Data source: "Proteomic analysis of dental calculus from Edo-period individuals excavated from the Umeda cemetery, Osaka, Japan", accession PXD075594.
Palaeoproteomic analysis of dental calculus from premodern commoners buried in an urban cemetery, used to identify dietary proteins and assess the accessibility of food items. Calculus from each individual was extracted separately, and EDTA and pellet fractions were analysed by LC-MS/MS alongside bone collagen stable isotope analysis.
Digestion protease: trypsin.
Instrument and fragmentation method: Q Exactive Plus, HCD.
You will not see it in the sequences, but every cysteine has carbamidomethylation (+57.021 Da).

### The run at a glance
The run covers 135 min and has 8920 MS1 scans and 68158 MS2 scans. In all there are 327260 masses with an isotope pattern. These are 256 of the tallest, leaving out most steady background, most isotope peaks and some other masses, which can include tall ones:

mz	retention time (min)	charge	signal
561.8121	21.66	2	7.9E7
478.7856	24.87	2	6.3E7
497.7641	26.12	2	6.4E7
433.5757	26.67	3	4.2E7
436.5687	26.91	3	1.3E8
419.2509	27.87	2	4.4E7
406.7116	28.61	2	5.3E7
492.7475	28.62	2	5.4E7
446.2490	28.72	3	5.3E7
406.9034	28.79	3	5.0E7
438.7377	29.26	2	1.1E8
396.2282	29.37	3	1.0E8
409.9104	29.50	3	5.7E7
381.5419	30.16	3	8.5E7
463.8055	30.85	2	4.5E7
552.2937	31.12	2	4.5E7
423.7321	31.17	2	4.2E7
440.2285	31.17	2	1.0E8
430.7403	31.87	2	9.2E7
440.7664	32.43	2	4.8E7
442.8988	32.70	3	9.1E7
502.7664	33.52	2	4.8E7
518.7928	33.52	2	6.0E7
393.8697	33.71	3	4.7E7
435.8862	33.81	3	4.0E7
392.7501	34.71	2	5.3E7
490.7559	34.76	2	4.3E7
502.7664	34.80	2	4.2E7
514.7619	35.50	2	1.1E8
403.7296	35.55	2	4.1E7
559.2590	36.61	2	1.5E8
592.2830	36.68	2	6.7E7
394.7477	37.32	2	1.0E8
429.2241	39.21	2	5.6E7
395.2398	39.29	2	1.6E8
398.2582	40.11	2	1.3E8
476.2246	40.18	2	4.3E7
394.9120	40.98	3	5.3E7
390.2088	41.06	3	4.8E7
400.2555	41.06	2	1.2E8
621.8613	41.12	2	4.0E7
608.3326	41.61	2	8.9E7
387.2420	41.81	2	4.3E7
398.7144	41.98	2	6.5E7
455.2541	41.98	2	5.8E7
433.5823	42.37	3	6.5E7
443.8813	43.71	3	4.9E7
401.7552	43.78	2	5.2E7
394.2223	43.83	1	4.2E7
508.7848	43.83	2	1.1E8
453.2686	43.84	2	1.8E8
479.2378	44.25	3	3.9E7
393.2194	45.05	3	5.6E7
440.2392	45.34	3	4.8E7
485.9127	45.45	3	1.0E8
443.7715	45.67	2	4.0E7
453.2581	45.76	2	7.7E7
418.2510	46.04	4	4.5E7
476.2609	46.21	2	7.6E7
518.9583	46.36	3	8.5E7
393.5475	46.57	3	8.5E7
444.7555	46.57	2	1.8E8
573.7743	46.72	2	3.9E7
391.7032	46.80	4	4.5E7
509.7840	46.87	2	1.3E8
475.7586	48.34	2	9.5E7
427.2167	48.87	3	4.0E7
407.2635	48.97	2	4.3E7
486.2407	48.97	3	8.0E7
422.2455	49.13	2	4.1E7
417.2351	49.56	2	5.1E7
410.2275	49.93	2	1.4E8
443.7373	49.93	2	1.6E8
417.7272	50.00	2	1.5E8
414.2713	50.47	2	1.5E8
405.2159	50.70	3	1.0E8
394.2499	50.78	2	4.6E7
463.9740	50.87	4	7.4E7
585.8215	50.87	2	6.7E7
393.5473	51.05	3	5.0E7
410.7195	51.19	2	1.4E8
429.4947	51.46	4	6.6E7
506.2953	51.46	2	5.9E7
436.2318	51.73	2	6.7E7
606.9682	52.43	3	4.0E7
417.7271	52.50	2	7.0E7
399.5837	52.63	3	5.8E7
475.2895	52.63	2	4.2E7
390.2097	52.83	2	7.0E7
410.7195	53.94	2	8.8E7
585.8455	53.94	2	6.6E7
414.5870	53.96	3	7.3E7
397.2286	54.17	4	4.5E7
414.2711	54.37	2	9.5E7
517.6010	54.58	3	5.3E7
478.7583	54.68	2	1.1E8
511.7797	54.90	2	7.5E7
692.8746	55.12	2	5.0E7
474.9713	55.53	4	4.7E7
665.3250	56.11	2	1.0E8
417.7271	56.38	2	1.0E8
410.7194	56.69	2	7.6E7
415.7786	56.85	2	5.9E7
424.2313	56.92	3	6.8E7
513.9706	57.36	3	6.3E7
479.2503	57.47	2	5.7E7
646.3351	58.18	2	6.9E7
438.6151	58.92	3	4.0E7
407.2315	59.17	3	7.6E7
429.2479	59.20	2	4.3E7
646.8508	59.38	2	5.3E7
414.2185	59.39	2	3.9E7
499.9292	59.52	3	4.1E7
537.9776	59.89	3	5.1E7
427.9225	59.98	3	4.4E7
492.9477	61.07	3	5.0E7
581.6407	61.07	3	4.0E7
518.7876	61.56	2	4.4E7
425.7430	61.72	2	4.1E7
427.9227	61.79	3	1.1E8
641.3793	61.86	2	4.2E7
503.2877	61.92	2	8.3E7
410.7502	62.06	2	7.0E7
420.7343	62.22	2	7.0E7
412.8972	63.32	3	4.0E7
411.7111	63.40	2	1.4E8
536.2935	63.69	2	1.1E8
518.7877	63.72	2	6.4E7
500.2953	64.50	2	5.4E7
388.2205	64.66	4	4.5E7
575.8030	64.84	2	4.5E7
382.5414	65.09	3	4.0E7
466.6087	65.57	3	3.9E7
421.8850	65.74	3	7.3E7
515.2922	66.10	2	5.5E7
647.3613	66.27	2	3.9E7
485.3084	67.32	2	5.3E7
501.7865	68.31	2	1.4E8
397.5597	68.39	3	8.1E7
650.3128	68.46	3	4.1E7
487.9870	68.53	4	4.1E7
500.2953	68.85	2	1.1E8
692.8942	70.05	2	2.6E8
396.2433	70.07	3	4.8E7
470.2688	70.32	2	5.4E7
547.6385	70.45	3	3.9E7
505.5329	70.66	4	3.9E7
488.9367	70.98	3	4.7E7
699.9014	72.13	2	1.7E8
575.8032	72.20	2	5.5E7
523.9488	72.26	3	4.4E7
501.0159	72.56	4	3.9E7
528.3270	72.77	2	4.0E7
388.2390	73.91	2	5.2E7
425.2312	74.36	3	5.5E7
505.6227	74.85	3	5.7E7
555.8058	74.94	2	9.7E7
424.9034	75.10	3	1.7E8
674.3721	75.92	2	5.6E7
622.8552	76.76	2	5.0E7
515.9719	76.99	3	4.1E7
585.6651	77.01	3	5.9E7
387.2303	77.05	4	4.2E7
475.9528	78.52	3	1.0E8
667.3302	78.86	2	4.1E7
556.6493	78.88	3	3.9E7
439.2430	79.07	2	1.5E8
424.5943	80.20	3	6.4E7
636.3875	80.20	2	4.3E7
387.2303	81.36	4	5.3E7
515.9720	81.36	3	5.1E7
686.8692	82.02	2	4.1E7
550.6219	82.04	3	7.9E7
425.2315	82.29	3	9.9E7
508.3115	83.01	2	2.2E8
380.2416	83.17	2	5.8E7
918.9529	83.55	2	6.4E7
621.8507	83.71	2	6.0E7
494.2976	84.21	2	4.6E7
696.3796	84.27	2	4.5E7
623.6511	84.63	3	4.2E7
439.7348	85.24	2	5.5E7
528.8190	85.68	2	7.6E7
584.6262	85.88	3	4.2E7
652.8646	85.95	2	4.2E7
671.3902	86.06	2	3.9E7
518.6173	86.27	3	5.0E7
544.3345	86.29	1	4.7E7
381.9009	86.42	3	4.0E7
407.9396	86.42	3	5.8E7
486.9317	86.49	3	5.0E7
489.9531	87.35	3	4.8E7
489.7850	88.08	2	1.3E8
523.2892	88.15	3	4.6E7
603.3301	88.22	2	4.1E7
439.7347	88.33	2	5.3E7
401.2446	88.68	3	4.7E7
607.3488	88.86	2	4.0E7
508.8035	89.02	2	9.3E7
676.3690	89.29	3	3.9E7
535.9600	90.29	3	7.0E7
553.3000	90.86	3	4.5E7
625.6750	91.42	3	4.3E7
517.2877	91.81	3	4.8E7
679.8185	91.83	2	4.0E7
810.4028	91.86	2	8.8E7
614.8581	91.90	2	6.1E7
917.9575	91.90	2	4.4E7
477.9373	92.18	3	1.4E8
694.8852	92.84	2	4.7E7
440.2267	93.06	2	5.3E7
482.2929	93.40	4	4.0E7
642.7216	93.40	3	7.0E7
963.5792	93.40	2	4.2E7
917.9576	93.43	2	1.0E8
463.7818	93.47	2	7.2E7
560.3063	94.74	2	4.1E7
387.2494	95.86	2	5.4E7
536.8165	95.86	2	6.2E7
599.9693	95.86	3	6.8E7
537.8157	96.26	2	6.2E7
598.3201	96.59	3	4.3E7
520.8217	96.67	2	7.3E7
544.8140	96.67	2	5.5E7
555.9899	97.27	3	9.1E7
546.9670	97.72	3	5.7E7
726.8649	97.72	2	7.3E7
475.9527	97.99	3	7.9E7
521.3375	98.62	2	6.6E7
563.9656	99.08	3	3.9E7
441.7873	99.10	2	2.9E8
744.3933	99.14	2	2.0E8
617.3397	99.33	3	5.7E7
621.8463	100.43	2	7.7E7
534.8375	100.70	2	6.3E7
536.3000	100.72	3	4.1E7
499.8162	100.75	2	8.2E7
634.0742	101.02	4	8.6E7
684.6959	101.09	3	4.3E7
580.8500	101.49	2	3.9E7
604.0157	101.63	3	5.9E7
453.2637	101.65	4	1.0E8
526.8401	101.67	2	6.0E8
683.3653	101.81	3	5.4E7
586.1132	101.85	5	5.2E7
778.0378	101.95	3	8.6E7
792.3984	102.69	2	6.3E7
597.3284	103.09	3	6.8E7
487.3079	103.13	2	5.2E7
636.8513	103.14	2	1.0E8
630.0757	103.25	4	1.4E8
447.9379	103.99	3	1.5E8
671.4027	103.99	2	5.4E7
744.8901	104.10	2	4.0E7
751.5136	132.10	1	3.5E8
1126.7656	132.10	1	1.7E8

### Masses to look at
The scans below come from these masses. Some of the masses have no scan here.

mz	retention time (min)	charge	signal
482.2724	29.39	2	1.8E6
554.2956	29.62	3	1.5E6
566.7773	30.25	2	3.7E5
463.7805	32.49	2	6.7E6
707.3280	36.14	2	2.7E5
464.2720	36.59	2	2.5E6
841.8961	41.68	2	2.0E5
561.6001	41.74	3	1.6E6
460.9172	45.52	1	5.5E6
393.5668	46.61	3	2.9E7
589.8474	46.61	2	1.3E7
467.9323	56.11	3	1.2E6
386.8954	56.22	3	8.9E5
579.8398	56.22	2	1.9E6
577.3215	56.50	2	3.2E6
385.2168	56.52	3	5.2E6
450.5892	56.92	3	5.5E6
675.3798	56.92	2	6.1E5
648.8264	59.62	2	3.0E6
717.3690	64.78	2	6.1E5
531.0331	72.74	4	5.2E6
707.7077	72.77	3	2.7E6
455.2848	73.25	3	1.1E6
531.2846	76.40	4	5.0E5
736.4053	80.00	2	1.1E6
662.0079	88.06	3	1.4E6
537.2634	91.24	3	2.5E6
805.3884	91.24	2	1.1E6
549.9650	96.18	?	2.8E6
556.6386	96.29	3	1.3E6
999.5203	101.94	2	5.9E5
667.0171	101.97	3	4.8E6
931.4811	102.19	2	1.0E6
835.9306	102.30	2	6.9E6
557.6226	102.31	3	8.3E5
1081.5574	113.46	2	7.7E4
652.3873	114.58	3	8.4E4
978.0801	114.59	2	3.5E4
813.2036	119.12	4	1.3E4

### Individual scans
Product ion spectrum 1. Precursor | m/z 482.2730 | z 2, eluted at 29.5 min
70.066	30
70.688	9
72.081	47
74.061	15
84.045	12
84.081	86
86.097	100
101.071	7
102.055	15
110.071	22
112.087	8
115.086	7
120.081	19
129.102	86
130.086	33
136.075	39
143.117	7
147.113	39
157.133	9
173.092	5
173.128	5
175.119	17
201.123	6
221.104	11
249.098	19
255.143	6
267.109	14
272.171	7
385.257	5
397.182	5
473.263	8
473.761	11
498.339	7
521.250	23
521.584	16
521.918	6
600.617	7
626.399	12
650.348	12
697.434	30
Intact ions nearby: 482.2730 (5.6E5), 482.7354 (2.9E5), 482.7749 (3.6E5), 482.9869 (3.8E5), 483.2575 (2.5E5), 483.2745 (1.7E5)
Peak identities:
86.10	immonium L/I
697.43	y6
70.07	immonium P
110.07	immonium H
249.10	b2-H2O
175.12	y1
102.06	a1
267.11	b2
84.05	immonium E-H2O
626.40	y5
473.76	precursor-NH3^2
112.09	immonium R-NH3
473.26	precursor-H2O^2
272.17	y2
101.07	immonium Q
498.34	y4
255.14	y2-NH3
385.26	y3
Suggested sequence: EHAQILPR (confidence 0.95)

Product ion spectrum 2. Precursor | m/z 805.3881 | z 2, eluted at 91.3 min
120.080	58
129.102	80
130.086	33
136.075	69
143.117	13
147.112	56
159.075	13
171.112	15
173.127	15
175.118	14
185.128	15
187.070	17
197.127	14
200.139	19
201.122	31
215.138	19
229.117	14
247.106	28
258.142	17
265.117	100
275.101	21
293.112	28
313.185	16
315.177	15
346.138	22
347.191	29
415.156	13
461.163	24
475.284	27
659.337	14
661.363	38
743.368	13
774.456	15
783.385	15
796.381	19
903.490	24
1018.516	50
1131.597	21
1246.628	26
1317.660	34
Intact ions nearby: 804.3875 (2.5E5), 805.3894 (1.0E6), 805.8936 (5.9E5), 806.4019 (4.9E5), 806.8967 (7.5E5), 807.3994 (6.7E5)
Peak identities:
265.12	a2
129.10	y1-H2O
136.08	immonium Y
147.11	y1
1018.52	y8
661.36	y5
1317.66	y11
130.09	y1-NH3
201.12	internal-DL-CO
347.19	y3
293.11	b2
475.28	y4
1246.63	y10
461.16	b4-H2O
903.49	y7
346.14	b3-H2O
1131.60	y9
275.10	b2-H2O
796.38	precursor-H2O^2
200.14	internal-KA
187.07	internal-AD
258.14	y2-H2O
774.46	y6
229.12	internal-DL
659.34	y11^2
159.08	internal-AD-CO
Suggested sequence: EYADLDEIWKAEK (confidence 0.99)

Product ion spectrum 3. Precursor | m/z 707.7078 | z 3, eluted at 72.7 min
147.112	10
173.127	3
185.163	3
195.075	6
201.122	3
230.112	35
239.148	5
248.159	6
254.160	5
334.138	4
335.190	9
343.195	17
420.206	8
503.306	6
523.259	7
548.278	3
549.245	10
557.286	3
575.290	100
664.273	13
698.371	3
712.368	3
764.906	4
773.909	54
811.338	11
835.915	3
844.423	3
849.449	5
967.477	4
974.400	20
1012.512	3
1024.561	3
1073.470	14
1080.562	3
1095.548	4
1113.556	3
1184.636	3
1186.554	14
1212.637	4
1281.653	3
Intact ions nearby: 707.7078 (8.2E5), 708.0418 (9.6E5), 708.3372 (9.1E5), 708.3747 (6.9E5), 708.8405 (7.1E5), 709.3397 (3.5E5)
Peak identities:
575.29	b5
773.91	y15^2
147.11	y1
335.19	y3
523.26	internal-PRPGD
248.16	y2
254.16	internal-PR
239.15	b2-NH3
764.91	y15-H2O^2
173.13	internal-TV-CO
201.12	internal-TV
1024.56	y10
844.42	b16^2
712.37	b14^2
698.37	y6
835.92	b16-NH3^2
Suggested sequence: VRFGDPRPGDVAGVYTVSTK (confidence 0.90)

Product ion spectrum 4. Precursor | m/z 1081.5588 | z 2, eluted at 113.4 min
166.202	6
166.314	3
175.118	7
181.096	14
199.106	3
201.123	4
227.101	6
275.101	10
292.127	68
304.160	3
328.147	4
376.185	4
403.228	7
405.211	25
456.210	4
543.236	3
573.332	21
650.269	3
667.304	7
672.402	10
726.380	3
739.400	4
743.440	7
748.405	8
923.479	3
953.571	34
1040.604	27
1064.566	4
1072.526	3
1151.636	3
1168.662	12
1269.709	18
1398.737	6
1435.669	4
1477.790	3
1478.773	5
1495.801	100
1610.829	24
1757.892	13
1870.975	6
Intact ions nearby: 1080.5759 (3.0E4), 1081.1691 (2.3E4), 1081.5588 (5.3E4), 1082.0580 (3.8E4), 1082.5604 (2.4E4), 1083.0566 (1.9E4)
Peak identities:
1495.80	y14
292.13	b2
953.57	y9
1040.60	y10
405.21	b3
1610.83	y15
573.33	y5
1269.71	y12
1757.89	y16
1168.66	y11
275.10	b2-NH3
672.40	y6
748.41	y14^2
403.23	y3
175.12	y1
667.30	b5
743.44	y7
1870.98	y17
227.10	internal-PE
1478.77	y14-NH3
376.19	internal-LFD
739.40	y14-H2O^2
328.15	internal-PET
1477.79	y14-H2O
1151.64	y11-NH3
199.11	internal-PE-CO
543.24	internal-PETQS
304.16	y2
Suggested sequence: YQLFDPETQSPLAVGIVER (confidence 0.99)

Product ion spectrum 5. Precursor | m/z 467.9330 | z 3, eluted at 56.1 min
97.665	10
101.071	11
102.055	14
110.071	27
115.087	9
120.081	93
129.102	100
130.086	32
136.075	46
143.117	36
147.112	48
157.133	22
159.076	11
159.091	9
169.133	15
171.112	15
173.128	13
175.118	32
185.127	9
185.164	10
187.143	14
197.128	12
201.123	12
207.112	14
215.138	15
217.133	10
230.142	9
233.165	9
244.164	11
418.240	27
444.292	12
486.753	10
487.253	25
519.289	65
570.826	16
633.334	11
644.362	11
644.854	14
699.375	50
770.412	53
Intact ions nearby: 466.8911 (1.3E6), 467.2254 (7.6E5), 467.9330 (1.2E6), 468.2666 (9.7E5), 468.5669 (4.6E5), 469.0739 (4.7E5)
Peak identities:
519.29	y5
770.41	b8
699.38	b7
143.12	a2
175.12	y1
418.24	y4
171.11	b2
644.85	y13^2
Suggested sequence: LGLRSGDAITGSVR (confidence 0.95)

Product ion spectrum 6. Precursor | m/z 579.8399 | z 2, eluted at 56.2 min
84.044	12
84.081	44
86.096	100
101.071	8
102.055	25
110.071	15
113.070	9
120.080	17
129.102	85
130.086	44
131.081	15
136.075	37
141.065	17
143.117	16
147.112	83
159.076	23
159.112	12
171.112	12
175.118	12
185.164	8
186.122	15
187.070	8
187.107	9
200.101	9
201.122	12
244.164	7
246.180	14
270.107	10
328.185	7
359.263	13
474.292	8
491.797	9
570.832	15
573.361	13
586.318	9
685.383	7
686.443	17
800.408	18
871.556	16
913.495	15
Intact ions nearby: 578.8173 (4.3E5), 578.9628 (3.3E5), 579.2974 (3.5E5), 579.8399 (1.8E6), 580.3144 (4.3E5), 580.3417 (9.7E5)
Peak identities:
86.10	immonium L/I
129.10	y1-H2O
147.11	y1
84.08	immonium K-NH3
130.09	y1-NH3
159.08	b2
800.41	b8
686.44	y6
141.07	b2-H2O
871.56	y8
913.50	b9
131.08	a2
186.12	internal-GK
570.83	precursor-H2O^2
246.18	y2
573.36	y5
359.26	y3
270.11	b3-H2O
491.80	y9-H2O^2
586.32	b6
187.07	internal-Q(deam)G
474.29	y4
328.19	internal-IVD
685.38	b7
Suggested sequence: GTQ(deam)GKIVDLVK (confidence 0.99)

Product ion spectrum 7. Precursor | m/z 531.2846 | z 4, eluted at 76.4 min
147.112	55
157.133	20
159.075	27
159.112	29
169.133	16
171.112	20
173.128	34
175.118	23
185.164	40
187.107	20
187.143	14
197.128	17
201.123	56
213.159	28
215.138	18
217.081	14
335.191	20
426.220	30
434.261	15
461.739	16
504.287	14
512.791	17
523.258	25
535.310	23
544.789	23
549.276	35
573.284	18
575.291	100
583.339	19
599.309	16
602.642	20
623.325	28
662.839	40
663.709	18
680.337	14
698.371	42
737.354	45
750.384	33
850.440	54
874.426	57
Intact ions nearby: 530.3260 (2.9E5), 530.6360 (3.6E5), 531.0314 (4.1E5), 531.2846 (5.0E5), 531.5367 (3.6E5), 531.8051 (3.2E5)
Peak identities:
575.29	b5
147.11	y1
698.37	y6
662.84	b13^2
549.28	b10^2
523.26	internal-PRPGD
535.31	y5
335.19	y3
434.26	y4
Suggested sequence: VRFGDPRPGDVAGVYTVSTK with an M+1 precursor (confidence 0.90)

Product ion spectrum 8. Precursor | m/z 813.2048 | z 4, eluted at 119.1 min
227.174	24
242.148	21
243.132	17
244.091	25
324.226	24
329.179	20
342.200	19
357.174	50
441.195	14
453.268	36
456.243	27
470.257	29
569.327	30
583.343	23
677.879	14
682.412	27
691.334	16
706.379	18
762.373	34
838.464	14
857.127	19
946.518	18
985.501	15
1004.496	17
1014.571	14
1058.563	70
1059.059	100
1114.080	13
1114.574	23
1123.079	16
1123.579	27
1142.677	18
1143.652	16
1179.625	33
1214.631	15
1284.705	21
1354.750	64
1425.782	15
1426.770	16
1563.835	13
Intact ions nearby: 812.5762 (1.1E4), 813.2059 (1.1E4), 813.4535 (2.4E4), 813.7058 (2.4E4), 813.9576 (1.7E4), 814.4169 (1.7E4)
Peak identities:
1059.06	y19^2 iso1
1058.56	y19^2
1354.75	y12
357.17	internal-LDAG
453.27	internal-PIIE
1179.63	y21^2
470.26	b5
1123.58	y20^2 iso1
682.41	b7
244.09	internal-DAG
227.17	b2
324.23	internal-PII
1114.57	y20-NH3^2
583.34	b6
1284.71	y23^2
242.15	internal-QL
329.18	internal-KAE
342.20	b3
946.52	y26^3
1142.68	y10
243.13	internal-IE
1123.08	y20^2
691.33	internal-PEVDIH
1425.78	y13
441.20	internal-PEVD
1014.57	y9
838.46	y15^2
677.88	y12^2
1114.08	y20-H2O^2
Suggested sequence: ILDAGLVPIIEPEVDIHAPDKAEAEQLLLK (confidence 0.90)

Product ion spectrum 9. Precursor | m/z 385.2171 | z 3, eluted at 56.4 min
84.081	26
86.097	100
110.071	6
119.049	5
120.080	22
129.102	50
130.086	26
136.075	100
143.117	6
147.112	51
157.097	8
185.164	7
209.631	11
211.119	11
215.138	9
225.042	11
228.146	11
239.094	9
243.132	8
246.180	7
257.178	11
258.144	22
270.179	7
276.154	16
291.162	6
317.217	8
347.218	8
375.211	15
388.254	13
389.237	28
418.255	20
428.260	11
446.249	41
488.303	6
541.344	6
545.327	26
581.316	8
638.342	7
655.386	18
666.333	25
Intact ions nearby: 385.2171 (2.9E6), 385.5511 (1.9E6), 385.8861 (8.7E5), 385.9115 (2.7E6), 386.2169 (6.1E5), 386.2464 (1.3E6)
Peak identities:
86.10	immonium L/I
136.08	immonium Y
147.11	y1
129.10	y1-H2O
446.25	b4
389.24	y3
84.08	immonium K-NH3
545.33	y5
130.09	y1-NH3
666.33	b6
258.14	y2-H2O
120.08	immonium F
418.26	a4
276.15	y2
375.21	b3
228.15	b2
211.12	b2-NH3
215.14	internal-LE-CO
157.10	internal-GV
243.13	internal-LE
347.22	a3
270.18	internal-GVL
638.34	a6
488.30	y4
Suggested sequence: ARFAYGVLEK (confidence 0.99)

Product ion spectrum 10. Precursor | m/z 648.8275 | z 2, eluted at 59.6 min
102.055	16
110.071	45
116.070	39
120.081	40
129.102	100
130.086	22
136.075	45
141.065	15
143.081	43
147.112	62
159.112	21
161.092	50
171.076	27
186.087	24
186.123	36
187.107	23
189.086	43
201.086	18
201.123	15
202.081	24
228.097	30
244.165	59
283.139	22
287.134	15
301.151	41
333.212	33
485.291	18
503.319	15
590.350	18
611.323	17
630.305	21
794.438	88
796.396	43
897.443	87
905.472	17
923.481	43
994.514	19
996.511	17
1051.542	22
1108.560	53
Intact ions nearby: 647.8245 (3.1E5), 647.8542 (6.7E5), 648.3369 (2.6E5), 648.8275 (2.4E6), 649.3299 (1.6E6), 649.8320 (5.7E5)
Peak identities:
129.10	y1-H2O
794.44	y8
147.11	y1
1108.56	y12
161.09	a2
923.48	y9
189.09	b2
120.08	immonium F
333.21	y3
228.10	b3-H2O
171.08	b2-H2O
186.09	internal-GGA
202.08	internal-GSG
187.11	internal-SV
130.09	y1-NH3
1051.54	y11
159.11	internal-SV-CO
994.51	y10
590.35	y6
201.09	internal-AE
905.47	y9-H2O
102.06	immonium E
287.13	internal-TGGA
503.32	y5
201.12	internal-LS
Suggested sequence: STGGAEFGSGLSVK (confidence 0.99)

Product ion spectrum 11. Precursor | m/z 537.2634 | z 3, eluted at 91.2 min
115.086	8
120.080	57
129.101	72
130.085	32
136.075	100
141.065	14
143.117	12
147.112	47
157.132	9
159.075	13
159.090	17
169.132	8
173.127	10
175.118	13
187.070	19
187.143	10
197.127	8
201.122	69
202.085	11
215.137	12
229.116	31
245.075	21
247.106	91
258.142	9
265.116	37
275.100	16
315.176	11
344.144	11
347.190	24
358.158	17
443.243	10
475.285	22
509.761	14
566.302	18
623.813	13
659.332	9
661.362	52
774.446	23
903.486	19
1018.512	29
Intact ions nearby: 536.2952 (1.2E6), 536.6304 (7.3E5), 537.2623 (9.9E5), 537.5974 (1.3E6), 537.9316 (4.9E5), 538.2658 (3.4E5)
The same neutral mass as scan 2, at another charge and at about the same time. The peaks in common include that scan's y1, y3, y4, y5, y6, y7, y8 and y11^2.
Peak identities:
136.08	immonium Y
129.10	y1-H2O
201.12	internal-DL-CO
661.36	y5
147.11	y1
265.12	a2
130.09	y1-NH3
229.12	internal-DL
1018.51	y8
347.19	y3
774.45	y6
475.29	y4
245.08	internal-DE
187.07	internal-AD
903.49	y7
566.30	y9^2
358.16	internal-LDE
159.09	immonium W
275.10	b2-H2O
509.76	y8^2
159.08	internal-AD-CO
623.81	y10^2
344.14	internal-DLD
443.24	y7-H2O^2
258.14	y2-H2O
659.33	y11^2
Suggested sequence: EYADLDEIWKAEK (confidence 0.99)

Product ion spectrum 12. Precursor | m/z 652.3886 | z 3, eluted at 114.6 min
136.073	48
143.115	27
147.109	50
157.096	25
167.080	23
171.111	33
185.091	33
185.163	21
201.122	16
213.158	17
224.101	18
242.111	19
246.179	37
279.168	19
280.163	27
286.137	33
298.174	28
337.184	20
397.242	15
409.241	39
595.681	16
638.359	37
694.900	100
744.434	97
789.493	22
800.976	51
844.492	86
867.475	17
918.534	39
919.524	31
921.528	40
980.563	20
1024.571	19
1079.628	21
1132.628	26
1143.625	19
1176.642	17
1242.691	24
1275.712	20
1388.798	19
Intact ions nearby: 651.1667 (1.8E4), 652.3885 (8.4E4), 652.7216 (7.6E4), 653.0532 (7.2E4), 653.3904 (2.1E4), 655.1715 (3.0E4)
Peak identities:
694.90	y12^2
744.43	y13^2
844.49	y15^2
800.98	y14^2
147.11	y1
136.07	immonium Y
921.53	y17^2
409.24	y3
638.36	y11^2
246.18	y2
185.09	internal-PS
171.11	b2
298.17	internal-PSL
143.12	a2
280.16	internal-PSL-H2O
157.10	internal-PS-CO
167.08	internal-PS-H2O
185.16	internal-LV-CO
337.18	b4-H2O
1275.71	y11
1388.80	y12
242.11	internal-GPS
224.10	internal-GPS-H2O
213.16	internal-LV
1176.64	y10
201.12	internal-SL
595.68	y16^3
397.24	internal-PSLV
Suggested sequence: LGPSLVIVTRGPWGIYVK (confidence 0.99)

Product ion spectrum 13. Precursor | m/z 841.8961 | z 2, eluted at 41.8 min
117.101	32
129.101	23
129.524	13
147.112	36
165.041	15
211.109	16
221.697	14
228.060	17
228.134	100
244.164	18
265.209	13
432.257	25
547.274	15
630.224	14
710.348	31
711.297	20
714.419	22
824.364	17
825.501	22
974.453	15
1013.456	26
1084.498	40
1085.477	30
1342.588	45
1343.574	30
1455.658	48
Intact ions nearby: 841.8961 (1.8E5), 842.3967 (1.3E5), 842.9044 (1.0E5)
Peak identities:
228.13	b2
1455.66	y12
1342.59	y11
1084.50	y9
147.11	y1
710.35	y5
1013.46	y8
432.26	y3
129.10	y1-H2O
211.11	b2-NH3
547.27	y4
Suggested sequence: VQIEEATSDYDREK (confidence 0.99)

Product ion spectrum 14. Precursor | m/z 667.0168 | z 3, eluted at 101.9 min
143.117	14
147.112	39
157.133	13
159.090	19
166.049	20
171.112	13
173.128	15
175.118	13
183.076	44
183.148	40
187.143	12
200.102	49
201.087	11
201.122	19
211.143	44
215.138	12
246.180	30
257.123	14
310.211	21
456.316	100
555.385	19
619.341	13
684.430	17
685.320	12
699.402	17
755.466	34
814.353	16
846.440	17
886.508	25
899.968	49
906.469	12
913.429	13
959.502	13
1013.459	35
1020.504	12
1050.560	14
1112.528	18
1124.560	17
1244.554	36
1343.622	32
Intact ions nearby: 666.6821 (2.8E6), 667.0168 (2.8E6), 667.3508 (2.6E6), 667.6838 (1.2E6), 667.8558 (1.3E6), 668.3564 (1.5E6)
Peak identities:
456.32	y4
899.97	y17^2
200.10	b2
183.08	b2-NH3
211.14	internal-PL
183.15	internal-PL-CO
147.11	y1
1013.46	b10
755.47	y7
246.18	y2
886.51	y8
310.21	internal-VPL
555.39	y5
1112.53	b11
684.43	y6
257.12	b3
201.09	internal-AE
Suggested sequence: AQGAGDRIDEVMAEVPLVK with an M+1 precursor (confidence 0.99)

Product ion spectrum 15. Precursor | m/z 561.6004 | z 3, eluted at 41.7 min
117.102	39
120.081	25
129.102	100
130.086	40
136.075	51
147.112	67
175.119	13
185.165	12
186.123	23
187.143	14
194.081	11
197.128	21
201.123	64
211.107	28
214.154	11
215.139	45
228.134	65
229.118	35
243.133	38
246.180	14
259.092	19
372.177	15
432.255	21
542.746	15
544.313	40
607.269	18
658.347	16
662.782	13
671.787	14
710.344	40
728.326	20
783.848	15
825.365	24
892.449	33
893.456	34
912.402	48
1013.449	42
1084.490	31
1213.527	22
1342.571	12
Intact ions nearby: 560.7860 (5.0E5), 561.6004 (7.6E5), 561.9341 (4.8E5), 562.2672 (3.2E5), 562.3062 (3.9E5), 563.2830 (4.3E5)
The same neutral mass as scan 13, in a different charge state and at about the same time. The peaks in common include that scan's b2, y1, y3, y5, y8, y9 and y11.
Peak identities:
129.10	y1-H2O
147.11	y1
228.13	b2
136.08	immonium Y
912.40	y7
215.14	internal-IE-CO
1013.45	y8
130.09	y1-NH3
710.34	y5
243.13	internal-IE
1084.49	y9
211.11	b2-NH3
825.37	y6
1213.53	y10
432.26	y3
728.33	y12^2
259.09	internal-EE
607.27	y10^2
783.85	y13-NH3^2
372.18	internal-IEE
542.75	y9^2
671.79	y11^2
662.78	y11-H2O^2
1342.57	y11
Suggested sequence: VQIEEATSDYDREK (confidence 0.99)

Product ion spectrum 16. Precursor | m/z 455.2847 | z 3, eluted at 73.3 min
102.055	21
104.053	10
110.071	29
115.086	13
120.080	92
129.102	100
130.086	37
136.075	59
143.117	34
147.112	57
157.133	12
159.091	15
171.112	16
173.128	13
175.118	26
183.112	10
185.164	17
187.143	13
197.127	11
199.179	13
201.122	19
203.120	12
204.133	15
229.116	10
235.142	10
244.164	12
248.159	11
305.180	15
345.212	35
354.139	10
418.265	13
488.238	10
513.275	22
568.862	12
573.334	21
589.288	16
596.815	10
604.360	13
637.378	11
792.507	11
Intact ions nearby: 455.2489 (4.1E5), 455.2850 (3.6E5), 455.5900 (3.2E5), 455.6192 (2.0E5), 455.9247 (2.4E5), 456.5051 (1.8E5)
Peak identities:
129.10	y1-H2O
147.11	y1
130.09	y1-NH3
345.21	y3
568.86	y11^2
248.16	y2
637.38	b7
Suggested sequence: AGVPRGVVAVLPTK (confidence 0.90)

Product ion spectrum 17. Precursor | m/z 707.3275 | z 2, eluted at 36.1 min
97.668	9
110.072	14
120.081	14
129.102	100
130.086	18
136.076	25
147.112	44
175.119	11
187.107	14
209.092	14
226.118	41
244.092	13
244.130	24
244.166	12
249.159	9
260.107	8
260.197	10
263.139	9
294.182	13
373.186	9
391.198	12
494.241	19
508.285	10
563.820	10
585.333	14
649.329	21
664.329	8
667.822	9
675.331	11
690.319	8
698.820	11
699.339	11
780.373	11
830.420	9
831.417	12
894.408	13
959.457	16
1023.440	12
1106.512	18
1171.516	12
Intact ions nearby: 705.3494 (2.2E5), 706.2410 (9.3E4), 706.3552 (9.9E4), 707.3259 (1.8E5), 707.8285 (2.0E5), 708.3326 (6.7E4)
Peak identities:
129.10	y1-H2O
147.11	y1
226.12	b2-H2O
244.13	b2
649.33	y6
130.09	y1-NH3
959.46	y9-CH4SO
585.33	y6-CH4SO
120.08	immonium F
894.41	y8
391.20	b3
1023.44	y9
675.33	precursor-CH4SO^2
780.37	y7
698.82	precursor-NH3^2
373.19	b3-H2O
830.42	y8-CH4SO
260.11	internal-MGA
Suggested sequence: DKFENMGAQM(ox)VK (confidence 0.95)

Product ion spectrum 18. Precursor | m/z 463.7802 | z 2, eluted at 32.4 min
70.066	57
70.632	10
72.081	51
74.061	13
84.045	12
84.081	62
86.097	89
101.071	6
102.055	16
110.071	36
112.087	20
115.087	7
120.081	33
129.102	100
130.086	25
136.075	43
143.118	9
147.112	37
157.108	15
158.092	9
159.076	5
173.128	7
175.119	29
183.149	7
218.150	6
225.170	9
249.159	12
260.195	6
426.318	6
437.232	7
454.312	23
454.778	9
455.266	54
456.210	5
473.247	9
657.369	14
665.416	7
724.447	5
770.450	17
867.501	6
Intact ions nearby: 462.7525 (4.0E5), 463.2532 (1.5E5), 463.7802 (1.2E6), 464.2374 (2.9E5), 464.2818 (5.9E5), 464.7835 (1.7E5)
Peak identities:
86.10	immonium L/I
70.07	immonium P
455.27	precursor-NH3^2
175.12	y1
454.31	b4
112.09	immonium R-NH3
770.45	y7
157.11	y1-H2O
657.37	y6
473.25	y4
454.78	precursor-H2O^2
158.09	y1-NH3
665.42	b6
426.32	a4
Suggested sequence: RLALPNSR (confidence 0.99)

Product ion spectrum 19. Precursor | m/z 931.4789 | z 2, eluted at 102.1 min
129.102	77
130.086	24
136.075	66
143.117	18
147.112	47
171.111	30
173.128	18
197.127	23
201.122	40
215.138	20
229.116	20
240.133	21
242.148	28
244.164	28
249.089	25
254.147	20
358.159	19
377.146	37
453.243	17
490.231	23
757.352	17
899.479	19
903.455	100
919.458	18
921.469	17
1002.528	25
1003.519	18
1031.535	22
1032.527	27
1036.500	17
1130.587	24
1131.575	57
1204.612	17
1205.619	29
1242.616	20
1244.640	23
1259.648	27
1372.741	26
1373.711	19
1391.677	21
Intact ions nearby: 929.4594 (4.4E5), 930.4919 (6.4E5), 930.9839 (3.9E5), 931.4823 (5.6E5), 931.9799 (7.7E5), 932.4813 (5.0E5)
Peak identities:
903.46	y9
129.10	y1-H2O
1131.58	y11
147.11	y1
171.11	b2
244.16	a3
1002.53	y10
130.09	y1-NH3
1244.64	y12
1391.68	y13
240.13	internal-PAA
254.15	b3-H2O
143.12	a2
453.24	b6-H2O
Suggested sequence: GLTAGAM(ox)IEVPAASLMADK (confidence 0.90)

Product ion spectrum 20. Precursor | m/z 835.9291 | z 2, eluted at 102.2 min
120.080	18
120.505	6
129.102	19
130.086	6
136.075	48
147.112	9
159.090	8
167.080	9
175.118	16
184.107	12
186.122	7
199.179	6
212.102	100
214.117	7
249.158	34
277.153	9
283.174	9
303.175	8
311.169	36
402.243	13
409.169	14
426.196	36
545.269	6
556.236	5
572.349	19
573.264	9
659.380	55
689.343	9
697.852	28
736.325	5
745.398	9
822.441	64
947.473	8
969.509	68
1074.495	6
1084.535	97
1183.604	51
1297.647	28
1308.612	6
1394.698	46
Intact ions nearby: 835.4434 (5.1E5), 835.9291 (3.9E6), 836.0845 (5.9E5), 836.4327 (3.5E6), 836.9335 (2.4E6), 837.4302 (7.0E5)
Peak identities:
212.10	internal-PN
1084.54	y9
969.51	y8
822.44	y7
659.38	y6
1183.60	y10
136.08	immonium Y
1394.70	y12
311.17	internal-PNV
426.20	internal-PNVD
249.16	a2
1297.65	y11
697.85	y12^2
572.35	y5
120.08	immonium F
175.12	y1
402.24	y3
184.11	internal-PN-CO
689.34	y12-NH3^2
277.15	b2
573.26	internal-PNVDF
303.18	y2
186.12	internal-NV-CO
214.12	internal-NV
736.33	internal-PNVDFY
Suggested sequence: LYPNVDFYSGIVQR (confidence 0.99)

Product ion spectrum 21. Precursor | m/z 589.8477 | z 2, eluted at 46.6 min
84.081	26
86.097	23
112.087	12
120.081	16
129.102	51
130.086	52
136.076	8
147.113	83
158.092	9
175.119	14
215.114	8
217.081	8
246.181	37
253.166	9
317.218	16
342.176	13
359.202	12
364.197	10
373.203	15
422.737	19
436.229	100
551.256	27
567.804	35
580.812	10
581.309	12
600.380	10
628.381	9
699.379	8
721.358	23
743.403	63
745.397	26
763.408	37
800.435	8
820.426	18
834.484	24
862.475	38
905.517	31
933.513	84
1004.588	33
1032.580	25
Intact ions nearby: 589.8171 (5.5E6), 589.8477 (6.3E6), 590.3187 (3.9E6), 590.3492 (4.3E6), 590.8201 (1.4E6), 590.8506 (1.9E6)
Peak identities:
933.51	b9
147.11	y1
130.09	y1-NH3
129.10	y1-H2O
862.48	b8
763.41	b7
246.18	y2
1004.59	a10
905.52	a9
84.08	immonium K-NH3
745.40	b7-H2O
1032.58	b10
834.48	a8
86.10	immonium L/I
422.74	b8-H2O^2
317.22	y3
120.08	immonium F
373.20	b7-H2O^2
112.09	immonium R-NH3
253.17	b2-NH3
Suggested sequence: IRGTFTSVAVK (confidence 0.90)

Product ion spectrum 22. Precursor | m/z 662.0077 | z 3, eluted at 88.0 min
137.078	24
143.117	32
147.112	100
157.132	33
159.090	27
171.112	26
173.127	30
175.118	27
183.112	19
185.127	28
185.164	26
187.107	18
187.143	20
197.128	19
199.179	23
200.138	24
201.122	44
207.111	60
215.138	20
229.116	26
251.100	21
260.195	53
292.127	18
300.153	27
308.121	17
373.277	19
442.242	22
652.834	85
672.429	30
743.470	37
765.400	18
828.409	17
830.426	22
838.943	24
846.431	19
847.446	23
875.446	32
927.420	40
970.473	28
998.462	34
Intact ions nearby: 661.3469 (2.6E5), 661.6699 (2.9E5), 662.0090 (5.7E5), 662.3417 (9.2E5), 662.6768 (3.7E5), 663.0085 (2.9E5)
Peak identities:
147.11	y1
260.20	y2
927.42	b9
743.47	y7
998.46	b10
672.43	y6
970.47	a10
300.15	internal-ADL
838.94	y16^2
830.43	y16-NH3^2
187.14	y3^2
373.28	y3
308.12	b3
Suggested sequence: SGYFSRSAAANEADLALIK (confidence 0.90)

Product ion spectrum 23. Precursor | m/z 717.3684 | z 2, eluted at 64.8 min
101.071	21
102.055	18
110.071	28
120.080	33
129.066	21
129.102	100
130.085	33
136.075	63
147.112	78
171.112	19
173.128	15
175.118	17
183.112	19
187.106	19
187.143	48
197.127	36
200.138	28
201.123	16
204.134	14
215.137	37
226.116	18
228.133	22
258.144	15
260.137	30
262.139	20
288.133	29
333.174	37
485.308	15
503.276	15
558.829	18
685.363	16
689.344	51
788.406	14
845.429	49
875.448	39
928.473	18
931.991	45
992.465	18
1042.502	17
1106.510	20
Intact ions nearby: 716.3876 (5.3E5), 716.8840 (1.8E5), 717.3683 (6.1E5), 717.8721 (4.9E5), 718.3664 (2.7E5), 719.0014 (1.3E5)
Peak identities:
129.10	y1-H2O
147.11	y1
689.34	y7
845.43	y9
187.14	a2
333.17	y3
215.14	b2
197.13	b2-H2O
130.09	y1-NH3
262.14	y2
1106.51	y11
992.47	y10
102.06	immonium E
928.47	y10-CH4SO
1042.50	y11-CH4SO
685.36	precursor-CH4SO^2
503.28	y5
788.41	y8
Suggested sequence: ITLNM(ox)GVGEAVADK (confidence 0.99)

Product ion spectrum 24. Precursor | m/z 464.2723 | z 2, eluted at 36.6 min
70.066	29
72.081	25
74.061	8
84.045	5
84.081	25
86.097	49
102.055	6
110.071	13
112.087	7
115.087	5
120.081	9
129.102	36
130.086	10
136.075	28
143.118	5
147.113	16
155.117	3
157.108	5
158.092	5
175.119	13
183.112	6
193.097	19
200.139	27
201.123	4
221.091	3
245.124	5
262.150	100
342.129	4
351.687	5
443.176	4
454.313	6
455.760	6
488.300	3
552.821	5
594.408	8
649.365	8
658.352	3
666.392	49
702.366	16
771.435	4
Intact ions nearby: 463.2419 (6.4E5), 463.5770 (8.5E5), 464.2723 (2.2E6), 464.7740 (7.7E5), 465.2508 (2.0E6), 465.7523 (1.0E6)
Compared with scan 18, this peptide measures about 0.98 Da heavier. Recurring here: that scan's b4 and y1. Shifted by that mass: scan 18's b6 to 666.39, y6 to 658.35, y7 to 771.44.
Peak identities:
262.15	y2
666.39	b6
86.10	immonium L/I
70.07	immonium P
175.12	y1
649.37	b6-NH3
112.09	immonium R-NH3
455.76	precursor-NH3^2
454.31	b4
157.11	y1-H2O
245.12	y2-NH3
158.09	y1-NH3
771.44	y7
658.35	y6
Suggested sequence: RLALPN(deam)SR (confidence 0.98)

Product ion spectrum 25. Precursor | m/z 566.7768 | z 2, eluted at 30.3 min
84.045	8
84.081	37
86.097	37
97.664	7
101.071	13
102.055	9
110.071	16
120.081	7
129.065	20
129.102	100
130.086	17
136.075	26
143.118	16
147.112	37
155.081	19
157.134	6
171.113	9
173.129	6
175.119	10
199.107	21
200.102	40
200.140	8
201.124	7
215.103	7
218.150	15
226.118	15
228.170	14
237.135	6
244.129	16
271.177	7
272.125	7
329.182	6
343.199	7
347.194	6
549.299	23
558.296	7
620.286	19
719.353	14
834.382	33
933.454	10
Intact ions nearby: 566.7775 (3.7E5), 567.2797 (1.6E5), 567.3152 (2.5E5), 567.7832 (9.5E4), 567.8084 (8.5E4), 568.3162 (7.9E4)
Peak identities:
129.10	y1-H2O
200.10	b3
84.08	immonium K-NH3
147.11	y1
834.38	y8
129.07	b2
620.29	y6
130.09	y1-NH3
218.15	y2
719.35	y7
101.07	a2
933.45	y9
102.06	immonium E
84.05	immonium E-H2O
200.14	y2-H2O
201.12	y2-NH3
329.18	y3-H2O
347.19	y3
Suggested sequence: GAAVDVSADEAK (confidence 0.99)

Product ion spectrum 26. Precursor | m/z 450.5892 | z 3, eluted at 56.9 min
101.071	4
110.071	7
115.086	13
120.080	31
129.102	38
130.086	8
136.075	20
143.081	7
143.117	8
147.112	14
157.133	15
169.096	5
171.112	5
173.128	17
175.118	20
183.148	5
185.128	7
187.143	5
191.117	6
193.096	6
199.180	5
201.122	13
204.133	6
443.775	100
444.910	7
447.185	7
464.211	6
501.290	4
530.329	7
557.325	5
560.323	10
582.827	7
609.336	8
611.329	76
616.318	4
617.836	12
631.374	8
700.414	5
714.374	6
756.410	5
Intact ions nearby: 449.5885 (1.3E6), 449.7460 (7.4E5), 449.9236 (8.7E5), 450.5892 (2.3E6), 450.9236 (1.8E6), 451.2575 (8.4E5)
Peak identities:
443.78	y7^2
611.33	y10^2
175.12	y1
136.08	immonium Y
631.37	y5
444.91	precursor-NH3^3
447.19	b4-NH3
464.21	b4
169.10	b2-NH3
501.29	y8^2
Suggested sequence: KGYDVREIITR (confidence 0.99)

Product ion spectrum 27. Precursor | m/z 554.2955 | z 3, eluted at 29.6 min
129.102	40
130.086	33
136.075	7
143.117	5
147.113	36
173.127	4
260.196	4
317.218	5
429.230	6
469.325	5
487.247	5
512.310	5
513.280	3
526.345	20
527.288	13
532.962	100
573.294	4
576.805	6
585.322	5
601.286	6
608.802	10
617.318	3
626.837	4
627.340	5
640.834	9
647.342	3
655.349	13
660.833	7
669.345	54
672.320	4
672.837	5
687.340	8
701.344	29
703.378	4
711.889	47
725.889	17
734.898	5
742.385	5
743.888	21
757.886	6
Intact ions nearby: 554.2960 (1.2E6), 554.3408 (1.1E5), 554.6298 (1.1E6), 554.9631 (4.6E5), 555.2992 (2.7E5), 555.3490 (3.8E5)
Peak identities:
532.96	precursor-CH4SO^3
129.10	y1-H2O
147.11	y1
130.09	y1-NH3
701.34	b13^2
608.80	b11^2
757.89	b14^2
601.29	b5
672.84	b12^2
317.22	y3
487.25	b4
573.29	a5
260.20	y2
672.32	b6
Suggested sequence: RAMQNAM(ox)RLGAQGIK (confidence 0.99)

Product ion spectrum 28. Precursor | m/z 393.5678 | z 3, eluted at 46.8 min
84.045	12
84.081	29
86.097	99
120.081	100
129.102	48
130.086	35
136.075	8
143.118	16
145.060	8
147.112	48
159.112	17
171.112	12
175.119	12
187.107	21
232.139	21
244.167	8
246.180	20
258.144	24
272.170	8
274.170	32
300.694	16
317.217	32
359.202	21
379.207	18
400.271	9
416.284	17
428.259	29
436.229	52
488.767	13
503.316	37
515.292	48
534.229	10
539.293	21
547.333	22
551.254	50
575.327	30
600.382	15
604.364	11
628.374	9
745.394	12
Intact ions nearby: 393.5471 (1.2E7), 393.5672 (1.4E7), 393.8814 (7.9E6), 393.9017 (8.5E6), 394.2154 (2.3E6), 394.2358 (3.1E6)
The same neutral mass as scan 21, at another charge and at about the same time. Shared peaks include scan 21's y1, y2 and y3.
Peak identities:
120.08	immonium F
86.10	immonium L/I
147.11	y1
129.10	y1-H2O
503.32	y5
130.09	y1-NH3
317.22	y3
575.33	b5
84.08	immonium K-NH3
428.26	b4
258.14	internal-SVA
547.33	a5
187.11	internal-SV
246.18	y2
416.28	y4
159.11	y3^2
143.12	internal-VA-CO
745.39	b7-H2O
171.11	internal-VA
604.36	y6
Suggested sequence: IRGTFTSVAVK (confidence 0.99)

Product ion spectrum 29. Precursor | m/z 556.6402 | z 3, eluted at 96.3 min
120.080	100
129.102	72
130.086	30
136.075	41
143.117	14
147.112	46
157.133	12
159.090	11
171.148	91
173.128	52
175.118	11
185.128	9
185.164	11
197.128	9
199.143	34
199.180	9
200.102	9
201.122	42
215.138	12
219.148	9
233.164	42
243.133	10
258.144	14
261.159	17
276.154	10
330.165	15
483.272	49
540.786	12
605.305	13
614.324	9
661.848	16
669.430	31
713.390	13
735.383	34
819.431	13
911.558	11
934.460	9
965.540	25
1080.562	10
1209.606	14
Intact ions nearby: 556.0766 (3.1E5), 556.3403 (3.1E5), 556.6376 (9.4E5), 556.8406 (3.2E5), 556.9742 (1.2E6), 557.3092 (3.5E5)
Peak identities: none made
Suggested sequence: no peptide assigned

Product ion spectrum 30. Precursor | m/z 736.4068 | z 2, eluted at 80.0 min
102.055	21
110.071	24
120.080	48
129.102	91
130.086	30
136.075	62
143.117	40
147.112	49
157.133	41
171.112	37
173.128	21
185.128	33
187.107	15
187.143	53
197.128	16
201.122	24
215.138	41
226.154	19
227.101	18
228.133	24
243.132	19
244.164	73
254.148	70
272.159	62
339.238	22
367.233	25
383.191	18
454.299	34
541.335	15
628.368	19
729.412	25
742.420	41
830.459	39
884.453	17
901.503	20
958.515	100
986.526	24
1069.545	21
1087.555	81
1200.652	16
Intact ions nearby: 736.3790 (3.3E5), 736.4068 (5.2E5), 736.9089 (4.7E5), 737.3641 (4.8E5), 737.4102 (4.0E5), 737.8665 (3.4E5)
Peak identities:
958.52	y10
129.10	y1-H2O
1087.56	y11
244.16	y2
254.15	b3-H2O
272.16	b3
187.14	internal-LT-CO
147.11	y1
215.14	internal-LT
143.12	a2
830.46	y8
171.11	b2
454.30	y4
130.09	y1-NH3
367.23	b4-H2O
729.41	y7
339.24	y3-H2O
102.06	immonium E
1069.55	y11-H2O
901.50	y9
243.13	internal-IE
226.15	y2-H2O
628.37	y6
1200.65	y12
197.13	internal-LT-H2O
541.34	y5
Suggested sequence: GLTIEGATTSSPLPK (confidence 0.99)

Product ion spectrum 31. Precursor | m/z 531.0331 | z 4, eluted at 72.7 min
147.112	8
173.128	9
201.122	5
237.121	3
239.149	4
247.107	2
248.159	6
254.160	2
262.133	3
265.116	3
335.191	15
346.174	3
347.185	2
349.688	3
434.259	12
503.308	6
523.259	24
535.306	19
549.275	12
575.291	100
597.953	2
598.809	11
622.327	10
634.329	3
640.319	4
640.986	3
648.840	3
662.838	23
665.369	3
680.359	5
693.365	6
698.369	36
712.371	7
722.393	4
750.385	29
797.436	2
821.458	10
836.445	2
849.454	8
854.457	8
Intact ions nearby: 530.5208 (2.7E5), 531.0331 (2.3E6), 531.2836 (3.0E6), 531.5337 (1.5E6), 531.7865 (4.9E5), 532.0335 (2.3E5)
The same neutral mass as scan 3, at another charge and at about the same time. The peaks in common include scan 3's b5, b14^2, y1, y2, y3 and y6.
Peak identities:
575.29	b5
698.37	y6
523.26	internal-PRPGD
662.84	b13^2
535.31	y5
335.19	y3
434.26	y4
549.28	b10^2
598.81	b11^2
622.33	internal-PRPGDV
173.13	internal-TV-CO
147.11	y1
854.46	y8
712.37	b14^2
248.16	y2
201.12	internal-TV
680.36	y6-H2O
239.15	b2-NH3
265.12	internal-YT
349.69	y6^2
237.12	internal-YT-CO
634.33	b12^2
836.45	y8-H2O
797.44	y7
247.11	internal-YT-H2O
254.16	internal-PR
Suggested sequence: VRFGDPRPGDVAGVYTVSTK (confidence 0.99)

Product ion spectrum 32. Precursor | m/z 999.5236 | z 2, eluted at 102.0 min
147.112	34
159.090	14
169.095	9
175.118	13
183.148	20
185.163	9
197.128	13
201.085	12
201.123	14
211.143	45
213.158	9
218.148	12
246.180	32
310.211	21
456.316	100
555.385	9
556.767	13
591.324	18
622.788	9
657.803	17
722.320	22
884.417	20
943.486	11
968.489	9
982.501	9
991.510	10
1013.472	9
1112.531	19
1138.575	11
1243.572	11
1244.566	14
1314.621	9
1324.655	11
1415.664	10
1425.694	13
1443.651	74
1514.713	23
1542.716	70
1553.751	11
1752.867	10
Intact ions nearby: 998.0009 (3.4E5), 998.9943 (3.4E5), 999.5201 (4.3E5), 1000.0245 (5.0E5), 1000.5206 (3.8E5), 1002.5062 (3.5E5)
Peak identities:
456.32	y4
1443.65	b14
1542.72	b15
211.14	internal-PL
147.11	y1
246.18	y2
1514.71	a15
722.32	b14^2
310.21	internal-VPL
884.42	b9
183.15	internal-PL-CO
1112.53	b11
657.80	b13^2
1244.57	b12 iso1
197.13	internal-VP
556.77	b11^2
201.09	internal-AE
1243.57	b12
1752.87	b17
555.39	y5
1314.62	b13
1013.47	b10
185.16	internal-LV-CO
213.16	internal-LV
Suggested sequence: AQGAGDRIDEVMAEVPLVK (confidence 0.95)

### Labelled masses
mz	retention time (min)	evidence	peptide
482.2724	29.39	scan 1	EHAQILPR
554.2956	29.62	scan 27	RAMQNAM(ox)RLGAQGIK
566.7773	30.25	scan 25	GAAVDVSADEAK
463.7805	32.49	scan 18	RLALPNSR
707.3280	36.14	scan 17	DKFENMGAQM(ox)VK
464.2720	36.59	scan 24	RLALPN(deam)SR
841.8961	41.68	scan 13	VQIEEATSDYDREK
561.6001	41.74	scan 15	VQIEEATSDYDREK
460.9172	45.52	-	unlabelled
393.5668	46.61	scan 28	IRGTFTSVAVK
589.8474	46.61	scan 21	IRGTFTSVAVK
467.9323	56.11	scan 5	LGLRSGDAITGSVR
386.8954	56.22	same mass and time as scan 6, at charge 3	GTQ(deam)GKIVDLVK
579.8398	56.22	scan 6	GTQ(deam)GKIVDLVK
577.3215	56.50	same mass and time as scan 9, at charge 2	ARFAYGVLEK
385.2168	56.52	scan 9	ARFAYGVLEK
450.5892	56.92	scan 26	KGYDVREIITR
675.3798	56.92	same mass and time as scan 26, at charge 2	KGYDVREIITR
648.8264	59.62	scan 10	STGGAEFGSGLSVK
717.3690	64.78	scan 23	ITLNM(ox)GVGEAVADK
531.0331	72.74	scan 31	VRFGDPRPGDVAGVYTVSTK
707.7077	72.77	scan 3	VRFGDPRPGDVAGVYTVSTK
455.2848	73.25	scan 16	AGVPRGVVAVLPTK
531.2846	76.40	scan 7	VRFGDPRPGDVAGVYTVSTK with an M+1 precursor
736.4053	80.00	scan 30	GLTIEGATTSSPLPK
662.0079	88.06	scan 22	SGYFSRSAAANEADLALIK
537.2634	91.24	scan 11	EYADLDEIWKAEK
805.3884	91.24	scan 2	EYADLDEIWKAEK
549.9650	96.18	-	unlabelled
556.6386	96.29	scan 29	unlabelled
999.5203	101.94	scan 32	AQGAGDRIDEVMAEVPLVK
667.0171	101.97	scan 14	AQGAGDRIDEVMAEVPLVK with an M+1 precursor
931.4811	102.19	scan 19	GLTAGAM(ox)IEVPAASLMADK
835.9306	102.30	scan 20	LYPNVDFYSGIVQR
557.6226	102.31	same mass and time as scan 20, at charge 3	LYPNVDFYSGIVQR
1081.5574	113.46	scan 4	YQLFDPETQSPLAVGIVER
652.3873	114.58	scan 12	LGPSLVIVTRGPWGIYVK
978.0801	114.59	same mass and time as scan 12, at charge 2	LGPSLVIVTRGPWGIYVK
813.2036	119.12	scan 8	ILDAGLVPIIEPEVDIHAPDKAEAEQLLLK